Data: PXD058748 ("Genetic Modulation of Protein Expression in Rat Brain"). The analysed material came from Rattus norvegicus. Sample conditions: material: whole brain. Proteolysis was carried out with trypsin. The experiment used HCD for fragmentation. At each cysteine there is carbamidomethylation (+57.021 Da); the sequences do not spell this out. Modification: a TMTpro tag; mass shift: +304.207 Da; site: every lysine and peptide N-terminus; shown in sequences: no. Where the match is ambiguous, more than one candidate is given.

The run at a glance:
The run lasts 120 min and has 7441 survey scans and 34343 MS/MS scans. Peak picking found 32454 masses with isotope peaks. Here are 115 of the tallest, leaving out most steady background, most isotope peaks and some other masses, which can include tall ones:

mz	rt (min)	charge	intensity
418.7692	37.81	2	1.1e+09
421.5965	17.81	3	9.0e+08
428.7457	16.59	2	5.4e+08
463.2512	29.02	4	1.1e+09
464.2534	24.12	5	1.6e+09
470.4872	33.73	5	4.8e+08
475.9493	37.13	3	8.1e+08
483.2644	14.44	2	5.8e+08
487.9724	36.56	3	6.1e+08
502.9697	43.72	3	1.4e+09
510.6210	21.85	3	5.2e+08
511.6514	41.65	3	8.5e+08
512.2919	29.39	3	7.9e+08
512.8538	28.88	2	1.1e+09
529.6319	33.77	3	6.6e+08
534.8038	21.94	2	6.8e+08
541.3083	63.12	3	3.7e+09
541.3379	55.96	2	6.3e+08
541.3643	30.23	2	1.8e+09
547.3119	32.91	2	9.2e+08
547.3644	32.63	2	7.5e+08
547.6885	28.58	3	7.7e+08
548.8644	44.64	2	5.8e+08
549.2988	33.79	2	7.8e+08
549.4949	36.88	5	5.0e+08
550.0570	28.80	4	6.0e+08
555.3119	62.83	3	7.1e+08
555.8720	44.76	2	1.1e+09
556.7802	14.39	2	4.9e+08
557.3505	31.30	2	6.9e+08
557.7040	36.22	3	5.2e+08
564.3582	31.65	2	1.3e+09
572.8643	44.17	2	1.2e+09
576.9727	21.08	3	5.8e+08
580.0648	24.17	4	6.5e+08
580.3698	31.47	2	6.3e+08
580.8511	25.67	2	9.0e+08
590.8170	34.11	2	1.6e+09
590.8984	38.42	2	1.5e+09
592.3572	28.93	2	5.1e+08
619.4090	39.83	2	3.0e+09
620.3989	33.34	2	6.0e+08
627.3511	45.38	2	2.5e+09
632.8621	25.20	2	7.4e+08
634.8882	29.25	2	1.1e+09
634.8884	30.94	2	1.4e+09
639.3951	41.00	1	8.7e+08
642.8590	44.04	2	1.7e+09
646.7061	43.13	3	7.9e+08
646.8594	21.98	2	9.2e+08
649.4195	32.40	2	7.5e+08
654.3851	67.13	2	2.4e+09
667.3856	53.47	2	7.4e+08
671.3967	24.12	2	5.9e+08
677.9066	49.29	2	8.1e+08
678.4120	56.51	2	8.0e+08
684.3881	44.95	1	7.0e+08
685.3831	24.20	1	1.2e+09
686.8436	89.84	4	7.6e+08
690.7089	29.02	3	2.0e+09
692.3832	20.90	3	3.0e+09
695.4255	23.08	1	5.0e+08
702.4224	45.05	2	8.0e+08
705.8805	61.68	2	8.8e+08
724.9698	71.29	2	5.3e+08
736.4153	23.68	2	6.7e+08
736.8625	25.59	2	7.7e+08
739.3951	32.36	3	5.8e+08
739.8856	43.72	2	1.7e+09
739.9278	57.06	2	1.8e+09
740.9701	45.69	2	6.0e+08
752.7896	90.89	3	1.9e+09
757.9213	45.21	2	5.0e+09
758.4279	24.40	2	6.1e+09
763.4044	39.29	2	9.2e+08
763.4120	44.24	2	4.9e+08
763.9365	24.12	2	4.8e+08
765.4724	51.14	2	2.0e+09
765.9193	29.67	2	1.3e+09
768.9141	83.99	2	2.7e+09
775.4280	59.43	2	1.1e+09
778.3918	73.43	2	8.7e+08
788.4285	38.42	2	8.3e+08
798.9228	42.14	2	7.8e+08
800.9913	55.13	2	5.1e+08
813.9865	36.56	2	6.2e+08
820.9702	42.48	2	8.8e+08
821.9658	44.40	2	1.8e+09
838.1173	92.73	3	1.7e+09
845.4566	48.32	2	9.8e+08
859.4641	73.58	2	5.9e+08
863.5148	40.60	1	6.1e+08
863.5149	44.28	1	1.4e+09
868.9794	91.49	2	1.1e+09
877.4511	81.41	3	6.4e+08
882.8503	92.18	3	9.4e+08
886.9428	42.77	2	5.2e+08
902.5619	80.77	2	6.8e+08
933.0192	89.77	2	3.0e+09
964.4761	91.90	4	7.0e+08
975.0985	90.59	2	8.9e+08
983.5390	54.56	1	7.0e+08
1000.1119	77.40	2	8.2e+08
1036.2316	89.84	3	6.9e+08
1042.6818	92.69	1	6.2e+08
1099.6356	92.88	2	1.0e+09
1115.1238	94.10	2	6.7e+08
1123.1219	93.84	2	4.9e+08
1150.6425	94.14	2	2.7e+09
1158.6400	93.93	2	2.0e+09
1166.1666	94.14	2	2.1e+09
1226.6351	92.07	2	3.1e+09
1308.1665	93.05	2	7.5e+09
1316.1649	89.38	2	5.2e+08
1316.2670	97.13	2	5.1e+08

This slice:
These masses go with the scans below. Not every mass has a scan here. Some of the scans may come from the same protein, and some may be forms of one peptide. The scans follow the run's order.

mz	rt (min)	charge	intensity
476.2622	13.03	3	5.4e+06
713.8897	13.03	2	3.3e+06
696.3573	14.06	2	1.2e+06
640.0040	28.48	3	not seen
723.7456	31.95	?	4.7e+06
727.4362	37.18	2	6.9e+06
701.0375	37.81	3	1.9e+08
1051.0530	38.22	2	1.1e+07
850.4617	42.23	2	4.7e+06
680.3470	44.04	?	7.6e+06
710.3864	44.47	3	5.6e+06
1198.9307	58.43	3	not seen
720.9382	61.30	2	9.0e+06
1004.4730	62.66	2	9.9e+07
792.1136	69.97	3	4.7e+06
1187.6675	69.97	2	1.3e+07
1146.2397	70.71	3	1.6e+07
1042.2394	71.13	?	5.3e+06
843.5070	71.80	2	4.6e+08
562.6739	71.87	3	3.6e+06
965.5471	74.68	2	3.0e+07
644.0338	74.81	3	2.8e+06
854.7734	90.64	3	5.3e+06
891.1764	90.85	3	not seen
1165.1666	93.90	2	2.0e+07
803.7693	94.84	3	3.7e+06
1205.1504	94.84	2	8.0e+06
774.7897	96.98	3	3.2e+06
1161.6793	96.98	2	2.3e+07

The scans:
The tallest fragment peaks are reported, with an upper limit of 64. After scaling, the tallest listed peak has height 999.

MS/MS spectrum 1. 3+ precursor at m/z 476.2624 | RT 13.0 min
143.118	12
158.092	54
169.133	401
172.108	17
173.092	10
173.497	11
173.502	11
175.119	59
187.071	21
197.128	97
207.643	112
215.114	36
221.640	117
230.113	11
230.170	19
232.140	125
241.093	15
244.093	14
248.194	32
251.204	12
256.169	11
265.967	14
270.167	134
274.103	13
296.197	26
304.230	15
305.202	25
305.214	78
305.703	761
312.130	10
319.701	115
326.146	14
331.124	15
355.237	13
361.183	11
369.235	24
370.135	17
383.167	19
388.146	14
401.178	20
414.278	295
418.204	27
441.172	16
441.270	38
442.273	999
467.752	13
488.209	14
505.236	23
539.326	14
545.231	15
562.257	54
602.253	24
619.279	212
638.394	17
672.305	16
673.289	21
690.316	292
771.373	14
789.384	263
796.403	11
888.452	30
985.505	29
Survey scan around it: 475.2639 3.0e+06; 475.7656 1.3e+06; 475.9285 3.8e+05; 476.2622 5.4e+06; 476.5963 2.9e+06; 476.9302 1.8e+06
Peak identities:
ion	m/z
y1-NH3	158.092
int. PV-CO	169.133
y1	175.119
int. GE	187.071
int. PV	197.128
y2-NH3	215.114
b1++	221.640
y2	232.140
int. GEG	244.093
b2++	270.167
int. SGE	274.103
int. PVV	296.197
cleaved tag	305.214
b3++	319.701
int. GSGE	331.124
y3	361.183
b4++	369.235
y4-NH3	401.178
a1	414.278
y4	418.204
b1	442.273
y5-NH3	488.209
y5	505.236
b2	539.326
y6-NH3	545.231
y6	562.257
y7-NH3	602.253
y7	619.279
b3	638.394
y8-H2O	672.305
y8-NH3	673.289
y8	690.316
y9-H2O	771.373
y9	789.384
y10	888.452
y11	985.505
Candidates, best first:
  HPVVAGGSGEGR: 99%

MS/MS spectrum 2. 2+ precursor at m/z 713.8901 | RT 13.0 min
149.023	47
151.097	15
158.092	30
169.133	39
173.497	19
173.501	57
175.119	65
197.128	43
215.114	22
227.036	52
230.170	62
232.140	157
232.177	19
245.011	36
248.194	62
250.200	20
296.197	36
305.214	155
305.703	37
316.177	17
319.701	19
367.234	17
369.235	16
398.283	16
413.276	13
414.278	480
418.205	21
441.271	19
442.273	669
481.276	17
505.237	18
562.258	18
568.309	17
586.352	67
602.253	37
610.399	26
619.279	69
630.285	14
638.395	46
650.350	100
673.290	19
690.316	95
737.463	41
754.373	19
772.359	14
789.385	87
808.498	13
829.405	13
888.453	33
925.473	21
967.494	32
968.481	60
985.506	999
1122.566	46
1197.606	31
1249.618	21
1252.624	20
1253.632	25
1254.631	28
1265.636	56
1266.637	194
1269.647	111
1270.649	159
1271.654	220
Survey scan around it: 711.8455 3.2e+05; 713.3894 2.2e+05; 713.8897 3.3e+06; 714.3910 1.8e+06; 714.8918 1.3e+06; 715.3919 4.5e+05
The same neutral mass as scan 1, in a different charge state and at about the same time. Shared peaks include scan 1's y4, y5, y6, y7, y8, y9, y10 and y11.
Peak identities:
ion	m/z
y1-NH3	158.092
int. PV-CO	169.133
y1	175.119
int. PV	197.128
y2-NH3	215.114
y2	232.140
int. PVV	296.197
cleaved tag	305.214
int. PVVA	367.234
a1	414.278
y4	418.205
b1	442.273
int. PVVAGG	481.276
y5	505.237
y6	562.258
y7-NH3	602.253
a3	610.399
y7	619.279
b3	638.395
y8-NH3	673.290
y8	690.316
b4	737.463
y9-NH3	772.359
y9	789.385
b5	808.498
y10	888.453
y11-H2O	967.494
y11-NH3	968.481
y11	985.506
Candidates, best first:
  HPVVAGGSGEGR: 99%

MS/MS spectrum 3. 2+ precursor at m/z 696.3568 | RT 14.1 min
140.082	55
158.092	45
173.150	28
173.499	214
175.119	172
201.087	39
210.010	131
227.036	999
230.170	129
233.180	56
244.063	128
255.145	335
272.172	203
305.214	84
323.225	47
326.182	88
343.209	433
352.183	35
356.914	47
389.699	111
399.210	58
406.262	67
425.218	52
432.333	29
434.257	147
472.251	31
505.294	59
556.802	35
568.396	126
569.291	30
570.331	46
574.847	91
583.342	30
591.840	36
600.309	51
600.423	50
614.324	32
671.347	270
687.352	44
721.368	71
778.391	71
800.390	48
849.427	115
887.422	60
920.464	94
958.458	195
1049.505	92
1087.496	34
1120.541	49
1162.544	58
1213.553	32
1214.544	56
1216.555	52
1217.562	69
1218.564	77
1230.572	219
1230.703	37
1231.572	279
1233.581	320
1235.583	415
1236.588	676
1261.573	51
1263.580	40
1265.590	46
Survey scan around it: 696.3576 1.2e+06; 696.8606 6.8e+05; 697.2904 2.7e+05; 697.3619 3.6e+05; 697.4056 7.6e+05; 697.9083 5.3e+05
Peak identities:
ion	m/z
y1-NH3	158.092
y1	175.119
y2-NH3	255.145
y2	272.172
cleaved tag	305.214
y3-NH3	326.182
y3	343.209
a1	406.262
b1	434.257
y4	472.251
b2	505.294
y6	614.324
y7	671.347
prec-H2O++	687.352
b4	721.368
b5	778.391
y8	800.390
b6	849.427
y9	887.422
b7	920.464
y10	958.458
b8	1049.505
b9	1120.541
Candidates, best first:
  EASEGAAEAPR: 99%

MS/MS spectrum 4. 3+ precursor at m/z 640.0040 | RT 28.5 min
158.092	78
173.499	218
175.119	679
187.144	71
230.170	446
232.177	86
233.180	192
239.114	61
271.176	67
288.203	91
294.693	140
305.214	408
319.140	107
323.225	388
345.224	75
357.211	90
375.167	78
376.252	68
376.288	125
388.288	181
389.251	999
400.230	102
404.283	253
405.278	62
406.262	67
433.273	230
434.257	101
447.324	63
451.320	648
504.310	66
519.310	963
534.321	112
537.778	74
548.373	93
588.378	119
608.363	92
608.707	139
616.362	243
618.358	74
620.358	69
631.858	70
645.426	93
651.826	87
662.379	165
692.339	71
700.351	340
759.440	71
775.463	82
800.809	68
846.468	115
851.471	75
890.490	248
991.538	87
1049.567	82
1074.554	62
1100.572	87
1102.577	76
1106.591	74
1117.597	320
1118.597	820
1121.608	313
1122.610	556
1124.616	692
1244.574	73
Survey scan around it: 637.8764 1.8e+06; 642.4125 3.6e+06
Peak identities:
ion	m/z
y2++	294.693
cleaved tag	305.214
a1	376.288
b1	404.283
y1	451.320
b2	519.310
y7++	537.778
y2	588.378
b3	616.362
y9++	651.826
y10++	700.351
y4	759.440
y7	1074.554
Candidates, best first:
  VDPPMGEEGNHK: 99%

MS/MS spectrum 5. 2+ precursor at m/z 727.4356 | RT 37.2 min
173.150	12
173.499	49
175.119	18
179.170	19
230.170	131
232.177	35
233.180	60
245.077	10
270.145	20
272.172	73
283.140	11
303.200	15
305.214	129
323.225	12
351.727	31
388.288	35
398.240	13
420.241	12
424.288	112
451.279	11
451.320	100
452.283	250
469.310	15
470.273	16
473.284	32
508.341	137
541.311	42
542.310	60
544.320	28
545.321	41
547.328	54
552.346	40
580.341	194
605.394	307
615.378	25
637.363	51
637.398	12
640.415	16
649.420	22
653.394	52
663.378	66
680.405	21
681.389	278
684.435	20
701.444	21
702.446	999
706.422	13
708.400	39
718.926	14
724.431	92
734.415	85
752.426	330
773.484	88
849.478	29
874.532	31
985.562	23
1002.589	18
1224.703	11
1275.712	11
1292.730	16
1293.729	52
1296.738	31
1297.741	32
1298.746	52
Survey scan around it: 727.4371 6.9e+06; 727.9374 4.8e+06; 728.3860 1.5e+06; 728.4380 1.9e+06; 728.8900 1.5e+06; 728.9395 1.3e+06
Peak identities:
ion	m/z
int. TAP	270.145
cleaved tag	305.214
y4++	351.727
a1	424.288
y1	451.320
b1	452.283
y2	508.341
a2	552.346
b2	580.341
y3	605.394
a3	653.394
b3-H2O	663.378
b3	681.389
y4-H2O	684.435
y4	702.446
prec-NH3++	718.926
a4	724.431
b4-H2O	734.415
b4	752.426
y5	773.484
b5	849.478
y6	874.532
y7	1002.589
Candidates, best first:
  FQTAPPGK: 99%

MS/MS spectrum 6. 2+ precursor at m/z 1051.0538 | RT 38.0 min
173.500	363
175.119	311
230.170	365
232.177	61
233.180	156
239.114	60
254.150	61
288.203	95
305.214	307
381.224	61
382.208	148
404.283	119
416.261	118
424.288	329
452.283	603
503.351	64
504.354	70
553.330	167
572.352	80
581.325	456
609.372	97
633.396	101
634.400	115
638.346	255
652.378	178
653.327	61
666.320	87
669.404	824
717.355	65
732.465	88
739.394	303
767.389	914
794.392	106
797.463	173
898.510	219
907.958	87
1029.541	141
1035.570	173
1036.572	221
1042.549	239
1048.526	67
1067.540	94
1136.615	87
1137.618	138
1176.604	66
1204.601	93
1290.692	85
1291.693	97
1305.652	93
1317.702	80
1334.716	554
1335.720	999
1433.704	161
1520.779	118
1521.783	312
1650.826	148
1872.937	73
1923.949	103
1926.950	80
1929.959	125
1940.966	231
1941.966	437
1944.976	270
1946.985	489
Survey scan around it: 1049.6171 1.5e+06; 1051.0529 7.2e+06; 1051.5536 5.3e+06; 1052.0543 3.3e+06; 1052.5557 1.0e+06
Peak identities:
ion	m/z
y1	175.119
int. TH	239.114
int. PGV	254.150
y2	288.203
cleaved tag	305.214
int. QPGV	382.208
y3	416.261
a1	424.288
b1	452.283
a2	553.330
y5	572.352
b2	581.325
b3	638.346
y6-NH3	652.378
int. PTTHTQ	666.320
y6	669.404
a4	739.394
b4	767.389
y7	797.463
y8	898.510
y9	1035.570
y9 13C	1036.572
prec-NH3++	1042.549
b7-H2O	1048.526
y10	1136.615
y12-NH3	1317.702
y12	1334.716
y14	1520.779
Candidates, best first:
  FEGEPTTHTQPGVQLR: 99%

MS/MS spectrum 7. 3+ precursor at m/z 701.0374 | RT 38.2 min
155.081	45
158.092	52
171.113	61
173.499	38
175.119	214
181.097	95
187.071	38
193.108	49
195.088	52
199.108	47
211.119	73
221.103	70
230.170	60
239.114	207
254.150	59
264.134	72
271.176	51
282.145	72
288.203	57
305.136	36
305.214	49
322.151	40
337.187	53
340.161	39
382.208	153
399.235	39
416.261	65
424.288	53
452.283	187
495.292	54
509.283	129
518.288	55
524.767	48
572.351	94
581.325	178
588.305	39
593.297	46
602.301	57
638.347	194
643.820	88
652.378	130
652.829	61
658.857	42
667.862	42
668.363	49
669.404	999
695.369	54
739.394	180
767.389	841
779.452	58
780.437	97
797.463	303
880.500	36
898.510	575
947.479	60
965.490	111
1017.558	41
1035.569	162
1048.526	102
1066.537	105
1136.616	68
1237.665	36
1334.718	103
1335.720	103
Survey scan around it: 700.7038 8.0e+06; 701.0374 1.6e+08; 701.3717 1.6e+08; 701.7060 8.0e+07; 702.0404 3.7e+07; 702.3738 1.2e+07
The same neutral mass as scan 6, at another charge and at about the same time. Shared peaks include that scan's y3, y5, y6, y7, y8, y9, y10 and y12.
Peak identities:
ion	m/z
int. PG	155.081
y1-NH3	158.092
int. PT-CO	171.113
y1	175.119
int. PT-H2O	181.097
int. EG	187.071
int. PT	199.108
int. TH-CO	211.119
int. TH-H2O	221.103
int. TH	239.114
int. PGV	254.150
y2-NH3	271.176
y2	288.203
cleaved tag	305.214
int. TTH-H2O	322.151
int. TTH	340.161
int. QPGV	382.208
y7++	399.235
y3	416.261
a1	424.288
b1	452.283
int. PGVQL	495.292
y9-H2O++	509.283
y9++	518.288
y5	572.351
b2	581.325
b8-H2O++	593.297
b8++	602.301
b3	638.347
b9-H2O++	643.820
y6-NH3	652.378
b9++	652.829
y12-H2O++	658.857
y12++	667.862
y12++ 13C	668.363
y6	669.404
prec-NH3+++	695.369
a4	739.394
b4	767.389
y7-NH3	780.437
y7	797.463
y8-H2O	880.500
y8	898.510
b6-H2O	947.479
b6	965.490
y9-H2O	1017.558
y9	1035.569
b7-H2O	1048.526
b7	1066.537
y10	1136.616
y11	1237.665
y12	1334.718
y12 13C	1335.720
Candidates, best first:
  FEGEPTTHTQPGVQLR: 99%

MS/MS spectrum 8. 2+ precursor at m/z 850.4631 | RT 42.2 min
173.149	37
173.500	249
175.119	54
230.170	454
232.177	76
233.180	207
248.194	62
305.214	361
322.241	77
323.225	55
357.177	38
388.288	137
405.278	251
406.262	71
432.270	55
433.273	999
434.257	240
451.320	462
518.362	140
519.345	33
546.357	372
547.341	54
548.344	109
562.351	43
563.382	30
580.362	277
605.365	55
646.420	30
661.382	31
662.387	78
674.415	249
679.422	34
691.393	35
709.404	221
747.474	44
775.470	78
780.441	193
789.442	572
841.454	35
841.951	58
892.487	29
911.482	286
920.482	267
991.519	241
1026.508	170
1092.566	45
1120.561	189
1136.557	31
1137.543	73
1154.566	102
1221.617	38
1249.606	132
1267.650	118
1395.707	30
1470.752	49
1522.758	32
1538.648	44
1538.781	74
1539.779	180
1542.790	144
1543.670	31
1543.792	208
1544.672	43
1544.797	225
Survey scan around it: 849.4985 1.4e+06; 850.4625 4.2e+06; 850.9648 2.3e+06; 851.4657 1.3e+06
Peak identities:
ion	m/z
cleaved tag	305.214
int. IQD	357.177
a1	405.278
b1	433.273
y1	451.320
a2	518.362
b2	546.357
y2-H2O	562.351
y2	580.362
a3	646.420
b3	674.415
y3-H2O	691.393
y3	709.404
y4	780.441
b4	789.442
prec-H2O++	841.454
prec-NH3++	841.951
a5	892.487
y5	911.482
b5	920.482
b6	991.519
y6	1026.508
a7	1092.566
b7	1120.561
y7-H2O	1136.557
y7-NH3	1137.543
y7	1154.566
a8	1221.617
b8	1249.606
y8	1267.650
Candidates, best first:
  QIQDMAEEK: 99%

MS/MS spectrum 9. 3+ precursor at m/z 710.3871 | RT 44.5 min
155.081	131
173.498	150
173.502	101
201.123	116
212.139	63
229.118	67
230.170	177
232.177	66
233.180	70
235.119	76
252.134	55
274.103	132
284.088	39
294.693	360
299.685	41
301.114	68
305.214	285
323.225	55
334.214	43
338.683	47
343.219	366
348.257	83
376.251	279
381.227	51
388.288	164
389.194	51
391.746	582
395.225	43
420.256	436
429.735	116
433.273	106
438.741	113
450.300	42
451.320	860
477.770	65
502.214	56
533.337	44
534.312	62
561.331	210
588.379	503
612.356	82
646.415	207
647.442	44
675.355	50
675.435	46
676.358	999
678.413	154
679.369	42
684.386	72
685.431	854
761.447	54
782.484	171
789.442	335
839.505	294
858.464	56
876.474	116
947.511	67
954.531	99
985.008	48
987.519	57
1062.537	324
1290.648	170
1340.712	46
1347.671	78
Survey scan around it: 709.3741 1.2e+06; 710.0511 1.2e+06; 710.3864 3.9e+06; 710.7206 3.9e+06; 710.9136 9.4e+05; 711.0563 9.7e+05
Peak identities:
ion	m/z
int. GP	155.081
int. IS	201.123
int. DI	229.118
int. PH	235.119
int. GPP	252.134
int. SAD	274.103
y2++	294.693
int. GQD	301.114
cleaved tag	305.214
y3++	343.219
a1	348.257
b1	376.251
int. GPPH	389.194
y4++	391.746
y5++	420.256
b2	433.273
y1	451.320
y6++	477.770
a3	533.337
y7++	534.312
b3	561.331
y2	588.379
b4	676.358
y3	685.431
a5	761.447
y4	782.484
b5	789.442
y5	839.505
b6-H2O	858.464
b6	876.474
b7	947.511
y6	954.531
b8	1062.537
b10	1290.648
y10	1340.712
b11	1347.671
Candidates, best first:
  AGQDISADLDGPPHK: 99%

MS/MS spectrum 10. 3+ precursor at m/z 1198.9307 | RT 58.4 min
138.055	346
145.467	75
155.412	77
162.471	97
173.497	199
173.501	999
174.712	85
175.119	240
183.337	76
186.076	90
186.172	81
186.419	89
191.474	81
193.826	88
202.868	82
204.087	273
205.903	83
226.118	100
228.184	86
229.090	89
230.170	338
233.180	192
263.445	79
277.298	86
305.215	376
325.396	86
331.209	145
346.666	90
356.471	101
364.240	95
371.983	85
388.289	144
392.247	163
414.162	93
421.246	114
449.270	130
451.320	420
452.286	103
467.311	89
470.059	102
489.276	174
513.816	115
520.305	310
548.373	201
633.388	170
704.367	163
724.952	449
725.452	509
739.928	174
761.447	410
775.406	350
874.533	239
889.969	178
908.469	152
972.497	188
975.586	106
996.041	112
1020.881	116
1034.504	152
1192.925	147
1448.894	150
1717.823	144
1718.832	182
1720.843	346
Peak identities:
ion	m/z
y1	175.119
cleaved tag	305.215
y3	331.209
b1	392.247
b2	449.270
y5	489.276
b3	520.305
b4	633.388
y7	704.367
b5	761.447
y8	775.406
b6	874.533
y14++	908.469
y15++	972.497
y10	1034.504
prec-H2O+++	1192.925
Candidates, best first:
  SGALQIESSEETDQGKYECVATNSAGVR: 99%

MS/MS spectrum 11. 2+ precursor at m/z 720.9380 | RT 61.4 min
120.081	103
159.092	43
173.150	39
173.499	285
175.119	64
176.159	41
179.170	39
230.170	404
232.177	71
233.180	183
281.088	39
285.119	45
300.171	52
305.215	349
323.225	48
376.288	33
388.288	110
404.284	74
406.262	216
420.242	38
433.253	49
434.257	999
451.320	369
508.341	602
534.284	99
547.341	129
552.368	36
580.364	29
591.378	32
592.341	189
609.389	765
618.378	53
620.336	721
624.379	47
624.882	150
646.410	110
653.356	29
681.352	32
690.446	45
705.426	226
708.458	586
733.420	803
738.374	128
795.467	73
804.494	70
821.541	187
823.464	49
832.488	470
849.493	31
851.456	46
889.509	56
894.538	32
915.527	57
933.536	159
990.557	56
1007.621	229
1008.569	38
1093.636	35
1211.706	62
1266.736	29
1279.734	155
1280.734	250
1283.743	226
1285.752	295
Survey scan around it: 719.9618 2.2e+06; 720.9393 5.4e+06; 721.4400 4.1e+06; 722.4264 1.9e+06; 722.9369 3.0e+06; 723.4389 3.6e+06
Peak identities:
ion	m/z
imm(W)	159.092
int. WI	300.171
cleaved tag	305.215
a1	406.262
b1	434.257
y1	451.320
y2	508.341
y3-H2O	591.378
a2	592.341
y3	609.389
b2	620.336
y4-H2O	690.446
a3	705.426
y4	708.458
b3	733.420
a4	804.494
y5	821.541
b4	832.488
b5-H2O	915.527
b5	933.536
b6	990.557
y6	1007.621
Candidates, best first:
  EWIVTGK: 99%

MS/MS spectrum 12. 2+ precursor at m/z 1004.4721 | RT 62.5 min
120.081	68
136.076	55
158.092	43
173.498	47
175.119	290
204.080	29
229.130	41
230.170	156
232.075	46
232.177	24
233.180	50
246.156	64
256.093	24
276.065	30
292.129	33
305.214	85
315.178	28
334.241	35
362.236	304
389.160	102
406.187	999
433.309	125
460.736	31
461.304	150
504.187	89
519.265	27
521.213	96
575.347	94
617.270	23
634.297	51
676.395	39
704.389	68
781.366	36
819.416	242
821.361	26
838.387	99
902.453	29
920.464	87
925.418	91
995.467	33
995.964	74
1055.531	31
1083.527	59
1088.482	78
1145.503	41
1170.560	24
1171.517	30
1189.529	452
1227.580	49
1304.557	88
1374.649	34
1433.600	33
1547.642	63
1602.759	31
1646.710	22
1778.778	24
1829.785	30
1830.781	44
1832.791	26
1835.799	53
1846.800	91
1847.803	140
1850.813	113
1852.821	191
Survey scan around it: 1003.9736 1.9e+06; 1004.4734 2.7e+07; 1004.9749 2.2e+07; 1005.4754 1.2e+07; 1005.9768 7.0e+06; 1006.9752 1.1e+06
Peak identities:
ion	m/z
imm(F)	120.081
imm(Y)	136.076
y1-NH3	158.092
y1	175.119
int. CA-CO	204.080
y2-NH3	229.130
int. CA	232.075
y2	246.156
int. DC	276.065
int. SGF	292.129
cleaved tag	305.214
a1	334.241
b1	362.236
y3-NH3	389.160
y3	406.187
a2	433.309
b2	461.304
y4-NH3	504.187
y4	521.213
b3	575.347
y5-NH3	617.270
y5	634.297
a4	676.395
b4	704.389
y6	781.366
b5	819.416
y7-NH3	821.361
y7	838.387
b6-H2O	902.453
b6	920.464
y8	925.418
prec-H2O++	995.467
prec-NH3++	995.964
a7	1055.531
b7	1083.527
y9	1088.482
b8	1170.560
y10-H2O	1171.517
y10	1189.529
b9	1227.580
y11	1304.557
b10	1374.649
y12	1433.600
y13	1547.642
b12	1602.759
y14	1646.710
Candidates, best first:
  GVNEDTYSGFLDCAR: 99%

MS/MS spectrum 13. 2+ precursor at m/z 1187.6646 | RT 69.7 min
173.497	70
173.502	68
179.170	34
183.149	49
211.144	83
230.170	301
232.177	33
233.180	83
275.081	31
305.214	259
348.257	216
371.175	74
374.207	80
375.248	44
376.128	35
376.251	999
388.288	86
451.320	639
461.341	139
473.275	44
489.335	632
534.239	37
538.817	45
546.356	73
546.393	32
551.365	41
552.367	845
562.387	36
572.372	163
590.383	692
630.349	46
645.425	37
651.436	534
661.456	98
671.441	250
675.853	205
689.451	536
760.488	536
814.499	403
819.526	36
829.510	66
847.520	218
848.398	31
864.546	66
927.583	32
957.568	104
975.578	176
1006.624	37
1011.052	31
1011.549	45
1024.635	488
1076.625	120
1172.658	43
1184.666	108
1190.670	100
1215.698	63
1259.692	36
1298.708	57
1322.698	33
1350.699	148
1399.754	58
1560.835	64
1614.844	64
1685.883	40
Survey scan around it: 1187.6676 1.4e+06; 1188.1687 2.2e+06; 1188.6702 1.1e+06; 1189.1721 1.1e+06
Peak identities:
ion	m/z
int. PL-CO	183.149
int. PL	211.144
int. NC	275.081
cleaved tag	305.214
a1	348.257
int. CPL	371.175
int. PLY	374.207
int. TNC	376.128
b1	376.251
y1	451.320
a2	461.341
int. PLYV	473.275
b2	489.335
int. CPLY	534.239
y2	552.367
a3	562.387
b3-H2O	572.372
b3	590.383
y3	651.436
a4	661.456
b4-H2O	671.441
b4	689.451
b5	760.488
y4	814.499
a6	819.526
b6-H2O	829.510
b6	847.520
y5	927.583
b7-H2O	957.568
b7	975.578
y6-H2O	1006.624
y6	1024.635
b8	1076.625
b9-H2O	1172.658
y7	1184.666
b9	1190.670
y8	1298.708
a10	1322.698
b10	1350.699
y9	1399.754
b12	1560.835
y11	1614.844
y12	1685.883
Candidates, best first:
  AITVASQTNCPLYVTK: 99%

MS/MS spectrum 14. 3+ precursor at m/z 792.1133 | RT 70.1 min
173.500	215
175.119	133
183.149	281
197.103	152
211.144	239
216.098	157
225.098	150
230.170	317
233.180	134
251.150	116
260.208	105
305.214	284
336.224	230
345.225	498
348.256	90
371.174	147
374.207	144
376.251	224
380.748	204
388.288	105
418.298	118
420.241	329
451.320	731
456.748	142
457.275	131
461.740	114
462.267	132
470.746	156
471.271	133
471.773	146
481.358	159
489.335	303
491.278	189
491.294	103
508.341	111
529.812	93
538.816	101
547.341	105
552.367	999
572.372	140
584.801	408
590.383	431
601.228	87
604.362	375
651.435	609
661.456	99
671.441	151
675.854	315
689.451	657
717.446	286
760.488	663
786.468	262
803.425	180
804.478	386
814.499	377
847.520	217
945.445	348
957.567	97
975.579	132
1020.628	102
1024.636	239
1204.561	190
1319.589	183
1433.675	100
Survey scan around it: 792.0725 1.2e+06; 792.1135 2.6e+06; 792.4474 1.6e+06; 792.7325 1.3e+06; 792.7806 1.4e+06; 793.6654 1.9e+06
The same neutral mass as scan 13, at another charge and at about the same time. Shared peaks include scan 13's b5, b6, b7, y1, y2, y3, y4 and y6.
Peak identities:
ion	m/z
cleaved tag	305.214
a1	348.256
int. CPL	371.174
int. PLY	374.207
b1	376.251
y1	451.320
b2	489.335
y2	552.367
b3-H2O	572.372
b3	590.383
y3	651.435
a4	661.456
b4-H2O	671.441
b4	689.451
b5	760.488
y4	814.499
b6	847.520
b7-H2O	957.567
b7	975.579
y6	1024.636
Candidates, best first:
  AITVASQTNCPLYVTK: 99%

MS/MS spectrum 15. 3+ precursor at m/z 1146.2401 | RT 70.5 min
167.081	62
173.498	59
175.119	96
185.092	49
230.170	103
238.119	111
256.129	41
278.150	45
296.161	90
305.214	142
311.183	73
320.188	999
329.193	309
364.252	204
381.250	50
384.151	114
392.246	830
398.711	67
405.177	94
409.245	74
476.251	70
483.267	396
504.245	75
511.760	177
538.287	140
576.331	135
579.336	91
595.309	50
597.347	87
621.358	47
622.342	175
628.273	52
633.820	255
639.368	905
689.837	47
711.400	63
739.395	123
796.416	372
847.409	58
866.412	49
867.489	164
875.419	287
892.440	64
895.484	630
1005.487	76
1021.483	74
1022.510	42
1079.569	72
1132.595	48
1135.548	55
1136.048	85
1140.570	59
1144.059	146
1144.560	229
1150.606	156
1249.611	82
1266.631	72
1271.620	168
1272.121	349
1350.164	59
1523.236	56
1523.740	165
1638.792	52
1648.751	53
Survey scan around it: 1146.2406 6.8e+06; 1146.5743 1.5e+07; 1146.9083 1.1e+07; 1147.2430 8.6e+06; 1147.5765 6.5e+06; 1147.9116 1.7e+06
Peak identities:
ion	m/z
int. PS-H2O	167.081
y1	175.119
int. PS	185.092
int. PSA-H2O	238.119
int. PSA	256.129
int. PPT-H2O	278.150
int. PPT	296.161
cleaved tag	305.214
y3-H2O	311.183
y6++	320.188
y3	329.193
a1	364.252
int. PGGGD	384.151
b1	392.246
int. PSYG	405.177
int. PPTL	409.245
int. PSYGV	504.245
y11++	511.760
int. PPTLE	538.287
b3	576.331
int. PPTLEG	595.309
y6-NH3	622.342
y13++	633.820
y6	639.368
a4	711.400
b4	739.395
b5	796.416
y18-H2O++	866.412
a6	867.489
y18++	875.419
b6	895.484
y11-NH3	1005.487
y11	1022.510
b8	1079.569
b9-H2O	1132.595
y23-NH3++	1135.548
y23-NH3++ 13C	1136.048
prec-NH3+++	1140.570
y23++	1144.059
y23++ 13C	1144.560
b9	1150.606
y13-NH3	1249.611
y13	1266.631
y26++	1271.620
y26++ 13C	1272.121
y31++	1523.236
y31++ 13C	1523.740
Candidates, best first:
  SPSYGVPSAPPTLEGPAEEPFPGGGDGPRPGR: 90%

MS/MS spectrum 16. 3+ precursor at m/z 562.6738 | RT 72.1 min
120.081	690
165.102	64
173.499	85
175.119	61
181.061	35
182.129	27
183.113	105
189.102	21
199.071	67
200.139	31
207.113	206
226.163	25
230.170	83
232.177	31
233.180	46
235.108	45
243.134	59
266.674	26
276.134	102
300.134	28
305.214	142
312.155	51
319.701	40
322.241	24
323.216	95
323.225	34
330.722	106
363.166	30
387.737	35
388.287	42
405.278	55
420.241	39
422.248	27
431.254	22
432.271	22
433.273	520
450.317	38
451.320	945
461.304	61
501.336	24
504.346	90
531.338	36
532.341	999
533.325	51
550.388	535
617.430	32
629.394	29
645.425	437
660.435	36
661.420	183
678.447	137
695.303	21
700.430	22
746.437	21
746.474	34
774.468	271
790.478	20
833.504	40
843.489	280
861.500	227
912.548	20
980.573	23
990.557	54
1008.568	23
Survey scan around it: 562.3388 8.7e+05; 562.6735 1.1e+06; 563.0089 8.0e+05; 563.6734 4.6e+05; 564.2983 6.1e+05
Peak identities:
ion	m/z
imm(F)	120.081
int. SF-CO	207.113
y1++	226.163
int. SF	235.108
int. LE	243.134
int. FQ	276.134
cleaved tag	305.214
int. SFQ	363.166
a1	405.278
b1	433.273
y1	451.320
a2	504.346
b2	532.341
y2	550.388
a3	617.430
b3	645.425
y3-H2O	660.435
y3-NH3	661.420
y3	678.447
a4	746.474
b4	774.468
a5	833.504
b5-H2O	843.489
b5	861.500
y5	912.548
a6	980.573
b6-H2O	990.557
b6	1008.568
Candidates, best first:
  QVLESFQVK: 99%

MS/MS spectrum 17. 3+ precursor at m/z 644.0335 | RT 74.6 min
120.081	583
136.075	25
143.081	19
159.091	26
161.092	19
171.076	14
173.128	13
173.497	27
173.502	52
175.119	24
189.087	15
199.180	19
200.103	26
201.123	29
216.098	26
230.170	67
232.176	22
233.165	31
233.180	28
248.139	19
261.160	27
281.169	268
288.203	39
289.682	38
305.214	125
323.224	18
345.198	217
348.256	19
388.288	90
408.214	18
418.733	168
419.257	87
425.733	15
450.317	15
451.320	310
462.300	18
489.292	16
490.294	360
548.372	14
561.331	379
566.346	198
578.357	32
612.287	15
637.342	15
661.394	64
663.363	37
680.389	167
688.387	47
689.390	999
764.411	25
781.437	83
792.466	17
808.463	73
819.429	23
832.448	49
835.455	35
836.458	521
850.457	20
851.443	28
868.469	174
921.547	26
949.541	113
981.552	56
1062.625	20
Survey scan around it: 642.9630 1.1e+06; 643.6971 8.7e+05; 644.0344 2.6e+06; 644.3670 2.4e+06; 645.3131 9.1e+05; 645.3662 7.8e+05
Peak identities:
ion	m/z
imm(F)	120.081
int. AA	143.081
int. ST-CO	161.092
int. ST-H2O	171.076
int. LS-CO	173.128
int. ST	189.087
int. AQ	200.103
int. LS	201.123
int. TN	216.098
int. FL-CO	233.165
int. FL	261.160
cleaved tag	305.214
b1	419.257
y5-H2O++	425.733
y1	451.320
a2	462.300
b2	490.294
b3	561.331
y2	566.346
a4	661.394
y3-NH3	663.363
y3	680.389
b4	689.390
y4-NH3	764.411
y4	781.437
a5	808.463
b5-NH3	819.429
b5	836.458
y5-H2O	850.457
y5-NH3	851.443
y5	868.469
a6	921.547
b6	949.541
y6	981.552
b7	1062.625
Candidates, best first:
  NAAQFLLSTNDK: 99%

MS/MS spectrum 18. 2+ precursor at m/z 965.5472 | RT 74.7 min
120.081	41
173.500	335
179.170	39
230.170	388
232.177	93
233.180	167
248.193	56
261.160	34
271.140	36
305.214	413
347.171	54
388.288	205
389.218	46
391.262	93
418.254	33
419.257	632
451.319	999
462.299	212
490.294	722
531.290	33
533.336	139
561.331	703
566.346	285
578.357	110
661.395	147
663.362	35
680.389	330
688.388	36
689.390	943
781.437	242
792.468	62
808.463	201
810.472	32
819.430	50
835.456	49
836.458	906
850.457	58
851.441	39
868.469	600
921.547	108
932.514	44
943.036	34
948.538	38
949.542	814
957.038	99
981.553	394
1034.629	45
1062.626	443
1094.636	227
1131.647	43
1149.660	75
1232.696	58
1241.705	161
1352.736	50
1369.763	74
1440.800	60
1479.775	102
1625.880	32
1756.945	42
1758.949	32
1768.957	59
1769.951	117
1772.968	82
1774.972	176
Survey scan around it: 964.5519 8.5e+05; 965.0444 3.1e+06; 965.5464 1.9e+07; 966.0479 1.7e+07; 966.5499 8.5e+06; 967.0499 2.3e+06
The same neutral mass as scan 17, in a different charge state and at about the same time. The peaks in common include scan 17's b6, b7, y1, y2, y3, y4, y5 and y6.
Peak identities:
ion	m/z
imm(F)	120.081
int. FL	261.160
int. AAQ	271.140
cleaved tag	305.214
int. AQF	347.171
int. QFL	389.218
a1	391.262
b1	419.257
y1	451.319
a2	462.299
b2	490.294
a3	533.336
b3	561.331
y2	566.346
a4	661.395
y3-NH3	663.362
y3	680.389
b4	689.390
y4	781.437
a5	808.463
b5-NH3	819.430
b5	836.458
y5-H2O	850.457
y5-NH3	851.441
y5	868.469
a6	921.547
b6-NH3	932.514
b6	949.542
prec-NH3++	957.038
y6	981.553
a7	1034.629
b7	1062.626
y7	1094.636
b8-H2O	1131.647
b8	1149.660
b9-H2O	1232.696
y8	1241.705
y9-NH3	1352.736
y9	1369.763
y10	1440.800
b11	1479.775
Candidates, best first:
  NAAQFLLSTNDK: 99%

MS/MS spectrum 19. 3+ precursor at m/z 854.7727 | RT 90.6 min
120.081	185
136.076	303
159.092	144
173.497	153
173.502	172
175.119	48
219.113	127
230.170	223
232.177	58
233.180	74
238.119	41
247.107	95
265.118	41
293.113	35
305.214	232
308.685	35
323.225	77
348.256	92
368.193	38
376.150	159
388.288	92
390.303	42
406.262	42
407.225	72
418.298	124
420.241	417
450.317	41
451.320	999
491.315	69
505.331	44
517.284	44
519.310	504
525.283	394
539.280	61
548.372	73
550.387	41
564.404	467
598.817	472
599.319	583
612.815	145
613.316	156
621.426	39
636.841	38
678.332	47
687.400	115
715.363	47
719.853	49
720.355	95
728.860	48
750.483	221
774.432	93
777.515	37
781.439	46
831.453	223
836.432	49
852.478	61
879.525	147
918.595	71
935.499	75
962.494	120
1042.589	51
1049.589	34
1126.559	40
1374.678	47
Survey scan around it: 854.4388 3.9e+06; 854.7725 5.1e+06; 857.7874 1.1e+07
Peak identities:
ion	m/z
imm(F)	120.081
imm(Y)	136.076
imm(W)	159.092
int. TY-H2O	247.107
int. TY	265.118
int. YE	293.113
cleaved tag	305.214
b1	420.241
y1	451.320
a2	491.315
b2	519.310
y2	564.404
b4	687.400
y3	750.483
b5	774.432
b6	831.453
y4	879.525
b7	962.494
y5	1042.589
Candidates, best first:
  DVPASGMYFM[+15.9949]TYEWLK: 85%

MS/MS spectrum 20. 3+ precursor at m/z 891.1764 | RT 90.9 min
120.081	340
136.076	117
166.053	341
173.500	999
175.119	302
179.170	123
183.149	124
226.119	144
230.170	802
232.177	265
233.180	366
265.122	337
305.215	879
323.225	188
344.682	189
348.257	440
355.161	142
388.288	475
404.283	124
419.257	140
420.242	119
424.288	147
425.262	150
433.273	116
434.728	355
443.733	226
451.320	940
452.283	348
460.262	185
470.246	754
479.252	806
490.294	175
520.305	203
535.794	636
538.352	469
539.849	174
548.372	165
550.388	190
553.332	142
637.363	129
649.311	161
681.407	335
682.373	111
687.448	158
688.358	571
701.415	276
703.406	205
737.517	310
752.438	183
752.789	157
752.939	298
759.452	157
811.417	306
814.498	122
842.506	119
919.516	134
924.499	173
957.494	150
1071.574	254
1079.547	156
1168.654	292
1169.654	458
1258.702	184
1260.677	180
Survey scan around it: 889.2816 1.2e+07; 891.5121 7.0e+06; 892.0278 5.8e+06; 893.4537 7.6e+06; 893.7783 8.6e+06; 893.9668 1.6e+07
Peak identities:
ion	m/z
imm(F)	120.081
imm(Y)	136.076
cleaved tag	305.215
int. PQE	355.161
a1	424.288
y1	451.320
b1	452.283
y2	538.352
b2	553.332
b3	682.373
y3	701.415
b7++	752.438
b7++ 13C	752.939
b4	811.417
y4	814.498
b5	924.499
b6	1071.574
y7	1168.654
Candidates, best first:
  FTEELFKPQELYSK: 99%

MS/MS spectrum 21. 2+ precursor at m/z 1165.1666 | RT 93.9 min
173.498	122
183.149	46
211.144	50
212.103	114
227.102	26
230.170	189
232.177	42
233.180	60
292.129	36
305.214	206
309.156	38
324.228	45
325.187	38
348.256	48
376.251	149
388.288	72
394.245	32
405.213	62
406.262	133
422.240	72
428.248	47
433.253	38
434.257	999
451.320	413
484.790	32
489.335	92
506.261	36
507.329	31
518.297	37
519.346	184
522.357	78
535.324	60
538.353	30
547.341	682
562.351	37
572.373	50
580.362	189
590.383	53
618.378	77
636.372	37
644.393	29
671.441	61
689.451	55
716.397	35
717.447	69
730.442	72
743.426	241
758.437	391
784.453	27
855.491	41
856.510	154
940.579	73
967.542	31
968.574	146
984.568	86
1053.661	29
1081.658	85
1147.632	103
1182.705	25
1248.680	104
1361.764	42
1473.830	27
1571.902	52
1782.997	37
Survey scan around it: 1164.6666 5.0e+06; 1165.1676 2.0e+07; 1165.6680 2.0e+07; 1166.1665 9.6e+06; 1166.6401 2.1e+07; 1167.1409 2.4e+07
Peak identities:
ion	m/z
int. LP-CO	183.149
int. LP	211.144
int. PN	212.103
int. YQ	292.129
cleaved tag	305.214
int. PNP	309.156
int. PLL	324.228
int. LPN	325.187
int. YQL	405.213
a1	406.262
int. LPNP	422.240
b1	434.257
y1	451.320
int. LTYQ	506.261
a2	519.346
int. PNPLL	535.324
b2	547.341
y2-H2O	562.351
y2	580.362
int. PNPLLT	636.372
b3	644.393
int. PLLTYQ	716.397
a4	730.442
y3	743.426
b4	758.437
b5	855.491
y4	856.510
a6	940.579
y5-NH3	967.542
b6	968.574
y5	984.568
a7	1053.661
b7	1081.658
y6	1147.632
b8	1182.705
y7	1248.680
y8	1361.764
b10	1473.830
y10	1571.902
y12	1782.997
Candidates, best first:
  ELPNPLLTYQLYEK: 99%

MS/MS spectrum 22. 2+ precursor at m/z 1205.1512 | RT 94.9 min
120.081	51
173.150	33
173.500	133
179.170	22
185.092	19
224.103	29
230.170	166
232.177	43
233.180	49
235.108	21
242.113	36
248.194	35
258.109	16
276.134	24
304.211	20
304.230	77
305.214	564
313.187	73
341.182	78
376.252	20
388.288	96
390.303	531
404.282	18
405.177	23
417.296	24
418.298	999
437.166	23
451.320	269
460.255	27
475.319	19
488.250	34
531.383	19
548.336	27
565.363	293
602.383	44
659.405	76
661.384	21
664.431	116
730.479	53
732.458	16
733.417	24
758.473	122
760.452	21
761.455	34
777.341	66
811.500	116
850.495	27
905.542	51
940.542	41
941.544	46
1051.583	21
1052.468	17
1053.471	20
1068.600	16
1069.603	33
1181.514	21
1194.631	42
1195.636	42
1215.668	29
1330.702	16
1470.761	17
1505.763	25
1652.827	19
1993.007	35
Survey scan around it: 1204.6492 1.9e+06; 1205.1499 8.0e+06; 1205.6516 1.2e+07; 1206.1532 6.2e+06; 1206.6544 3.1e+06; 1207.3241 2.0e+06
Peak identities:
ion	m/z
imm(F)	120.081
int. PS	185.092
int. PSG-H2O	224.103
int. FS	235.108
int. PSG	242.113
int. QE	258.109
int. FQ	276.134
cleaved tag	305.214
int. PSGV	341.182
a1	390.303
int. FQE	405.177
b1	418.298
int. FSSD	437.166
y1	451.320
int. PSGVF	488.250
y2-NH3	548.336
y2	565.363
b3	602.383
b4	659.405
y3	664.431
a5	730.479
b5	758.473
y4	811.500
b6	905.542
y5	940.542
y5 13C	941.544
y6-NH3	1051.583
y6	1068.600
b9	1194.631
b9 13C	1195.636
y7	1215.668
y8	1330.702
Candidates, best first:
  LPSGVFSSDFQEFVNK: 99%

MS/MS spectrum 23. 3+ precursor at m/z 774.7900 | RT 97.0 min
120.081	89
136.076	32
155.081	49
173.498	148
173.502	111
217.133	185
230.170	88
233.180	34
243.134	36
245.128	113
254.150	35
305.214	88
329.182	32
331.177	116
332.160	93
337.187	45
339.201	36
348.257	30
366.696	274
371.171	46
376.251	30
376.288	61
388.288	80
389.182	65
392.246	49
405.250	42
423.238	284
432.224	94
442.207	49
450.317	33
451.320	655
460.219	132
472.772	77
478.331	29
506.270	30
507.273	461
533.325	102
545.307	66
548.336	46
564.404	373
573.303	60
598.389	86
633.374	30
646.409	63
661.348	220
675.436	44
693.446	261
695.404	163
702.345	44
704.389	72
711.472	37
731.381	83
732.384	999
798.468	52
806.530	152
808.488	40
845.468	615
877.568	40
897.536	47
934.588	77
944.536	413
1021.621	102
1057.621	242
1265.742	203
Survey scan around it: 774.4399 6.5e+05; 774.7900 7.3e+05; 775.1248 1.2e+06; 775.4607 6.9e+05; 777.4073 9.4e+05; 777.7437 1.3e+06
Peak identities:
ion	m/z
imm(F)	120.081
int. PG	155.081
int. PF-CO	217.133
int. LE	243.134
int. PF	245.128
cleaved tag	305.214
int. SGAL	329.182
int. PFS	332.160
int. PGAL	339.201
int. PFSG	389.182
b1	392.246
y1	451.320
int. PFSGA	460.219
b2	507.273
y2	564.404
int. PFSGAL	573.303
y9++	633.374
b4	661.348
y3-H2O	675.436
y3	693.446
a5	704.389
b5	732.384
y4	806.530
b6	845.468
y5	877.568
y6	934.588
b7	944.536
y7	1021.621
b8	1057.621
y9	1265.742
Candidates, best first:
  SDPGALVIPFSGALELK: 99%

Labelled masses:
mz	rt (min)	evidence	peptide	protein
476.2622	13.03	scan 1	HPVVAGGSGEGR	Larp1
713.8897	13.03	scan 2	HPVVAGGSGEGR	Larp1
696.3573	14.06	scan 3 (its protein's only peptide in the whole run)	EASEGAAEAPR	Clic6 (rests on one peptide)
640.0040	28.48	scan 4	VDPPMGEEGNHK	Larp1
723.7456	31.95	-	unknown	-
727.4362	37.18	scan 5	FQTAPPGK	Slc25a20
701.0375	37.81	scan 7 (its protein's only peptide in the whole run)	FEGEPTTHTQPGVQLR	Septin6 (rests on one peptide)
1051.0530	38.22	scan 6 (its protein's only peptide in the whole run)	FEGEPTTHTQPGVQLR	Septin6 (rests on one peptide)
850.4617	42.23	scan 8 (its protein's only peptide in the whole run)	QIQDMAEEK	Erc1 (rests on one peptide)
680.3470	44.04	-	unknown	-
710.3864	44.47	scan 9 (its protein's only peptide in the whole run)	AGQDISADLDGPPHK	Fa2h (rests on one peptide)
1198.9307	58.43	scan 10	SGALQIESSEETDQGKYECVATNSAGVR	Ptprs
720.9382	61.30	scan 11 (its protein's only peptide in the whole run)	EWIVTGK	Spats2 (rests on one peptide)
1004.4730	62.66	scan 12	GVNEDTYSGFLDCAR	Slc25a22
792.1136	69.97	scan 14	AITVASQTNCPLYVTK	Dpysl3
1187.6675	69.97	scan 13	AITVASQTNCPLYVTK	Dpysl3
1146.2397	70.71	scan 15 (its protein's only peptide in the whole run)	SPSYGVPSAPPTLEGPAEEPFPGGGDGPRPGR	Slc25a46 (rests on one peptide)
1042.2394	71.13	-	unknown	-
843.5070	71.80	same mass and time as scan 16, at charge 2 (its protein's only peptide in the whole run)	QVLESFQVK	Cd9 (rests on one peptide)
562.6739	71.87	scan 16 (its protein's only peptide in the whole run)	QVLESFQVK	Cd9 (rests on one peptide)
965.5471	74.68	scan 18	NAAQFLLSTNDK	Ppp2r2a
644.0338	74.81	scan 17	NAAQFLLSTNDK	Ppp2r2a
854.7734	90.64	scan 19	DVPASGMYFM[+15.9949]TYEWLK	Slc25a20
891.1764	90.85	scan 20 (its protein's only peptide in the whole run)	FTEELFKPQELYSK	Oscp1 (rests on one peptide)
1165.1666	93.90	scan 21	ELPNPLLTYQLYEK	Arhgap32
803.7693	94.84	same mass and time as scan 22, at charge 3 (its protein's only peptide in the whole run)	LPSGVFSSDFQEFVNK	Map2k2 (rests on one peptide)
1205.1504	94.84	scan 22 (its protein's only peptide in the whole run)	LPSGVFSSDFQEFVNK	Map2k2 (rests on one peptide)
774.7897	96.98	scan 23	SDPGALVIPFSGALELK	Ola1
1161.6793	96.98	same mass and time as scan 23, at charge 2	SDPGALVIPFSGALELK	Ola1

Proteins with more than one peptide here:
- Scans 1, 2 and 4: 2 peptides of La ribonucleoprotein 1, translational regulator (Larp1, A0A8I6GJC3). These scans cover residues 1135-1146 and 1148-1159 of its 1204 residues.
- Scans 5 and 19: 2 peptides of Mitochondrial carnitine/acylcarnitine carrier protein (Slc25a20, A6I375). These scans cover residues 179-194 and 237-244 of its 301 residues.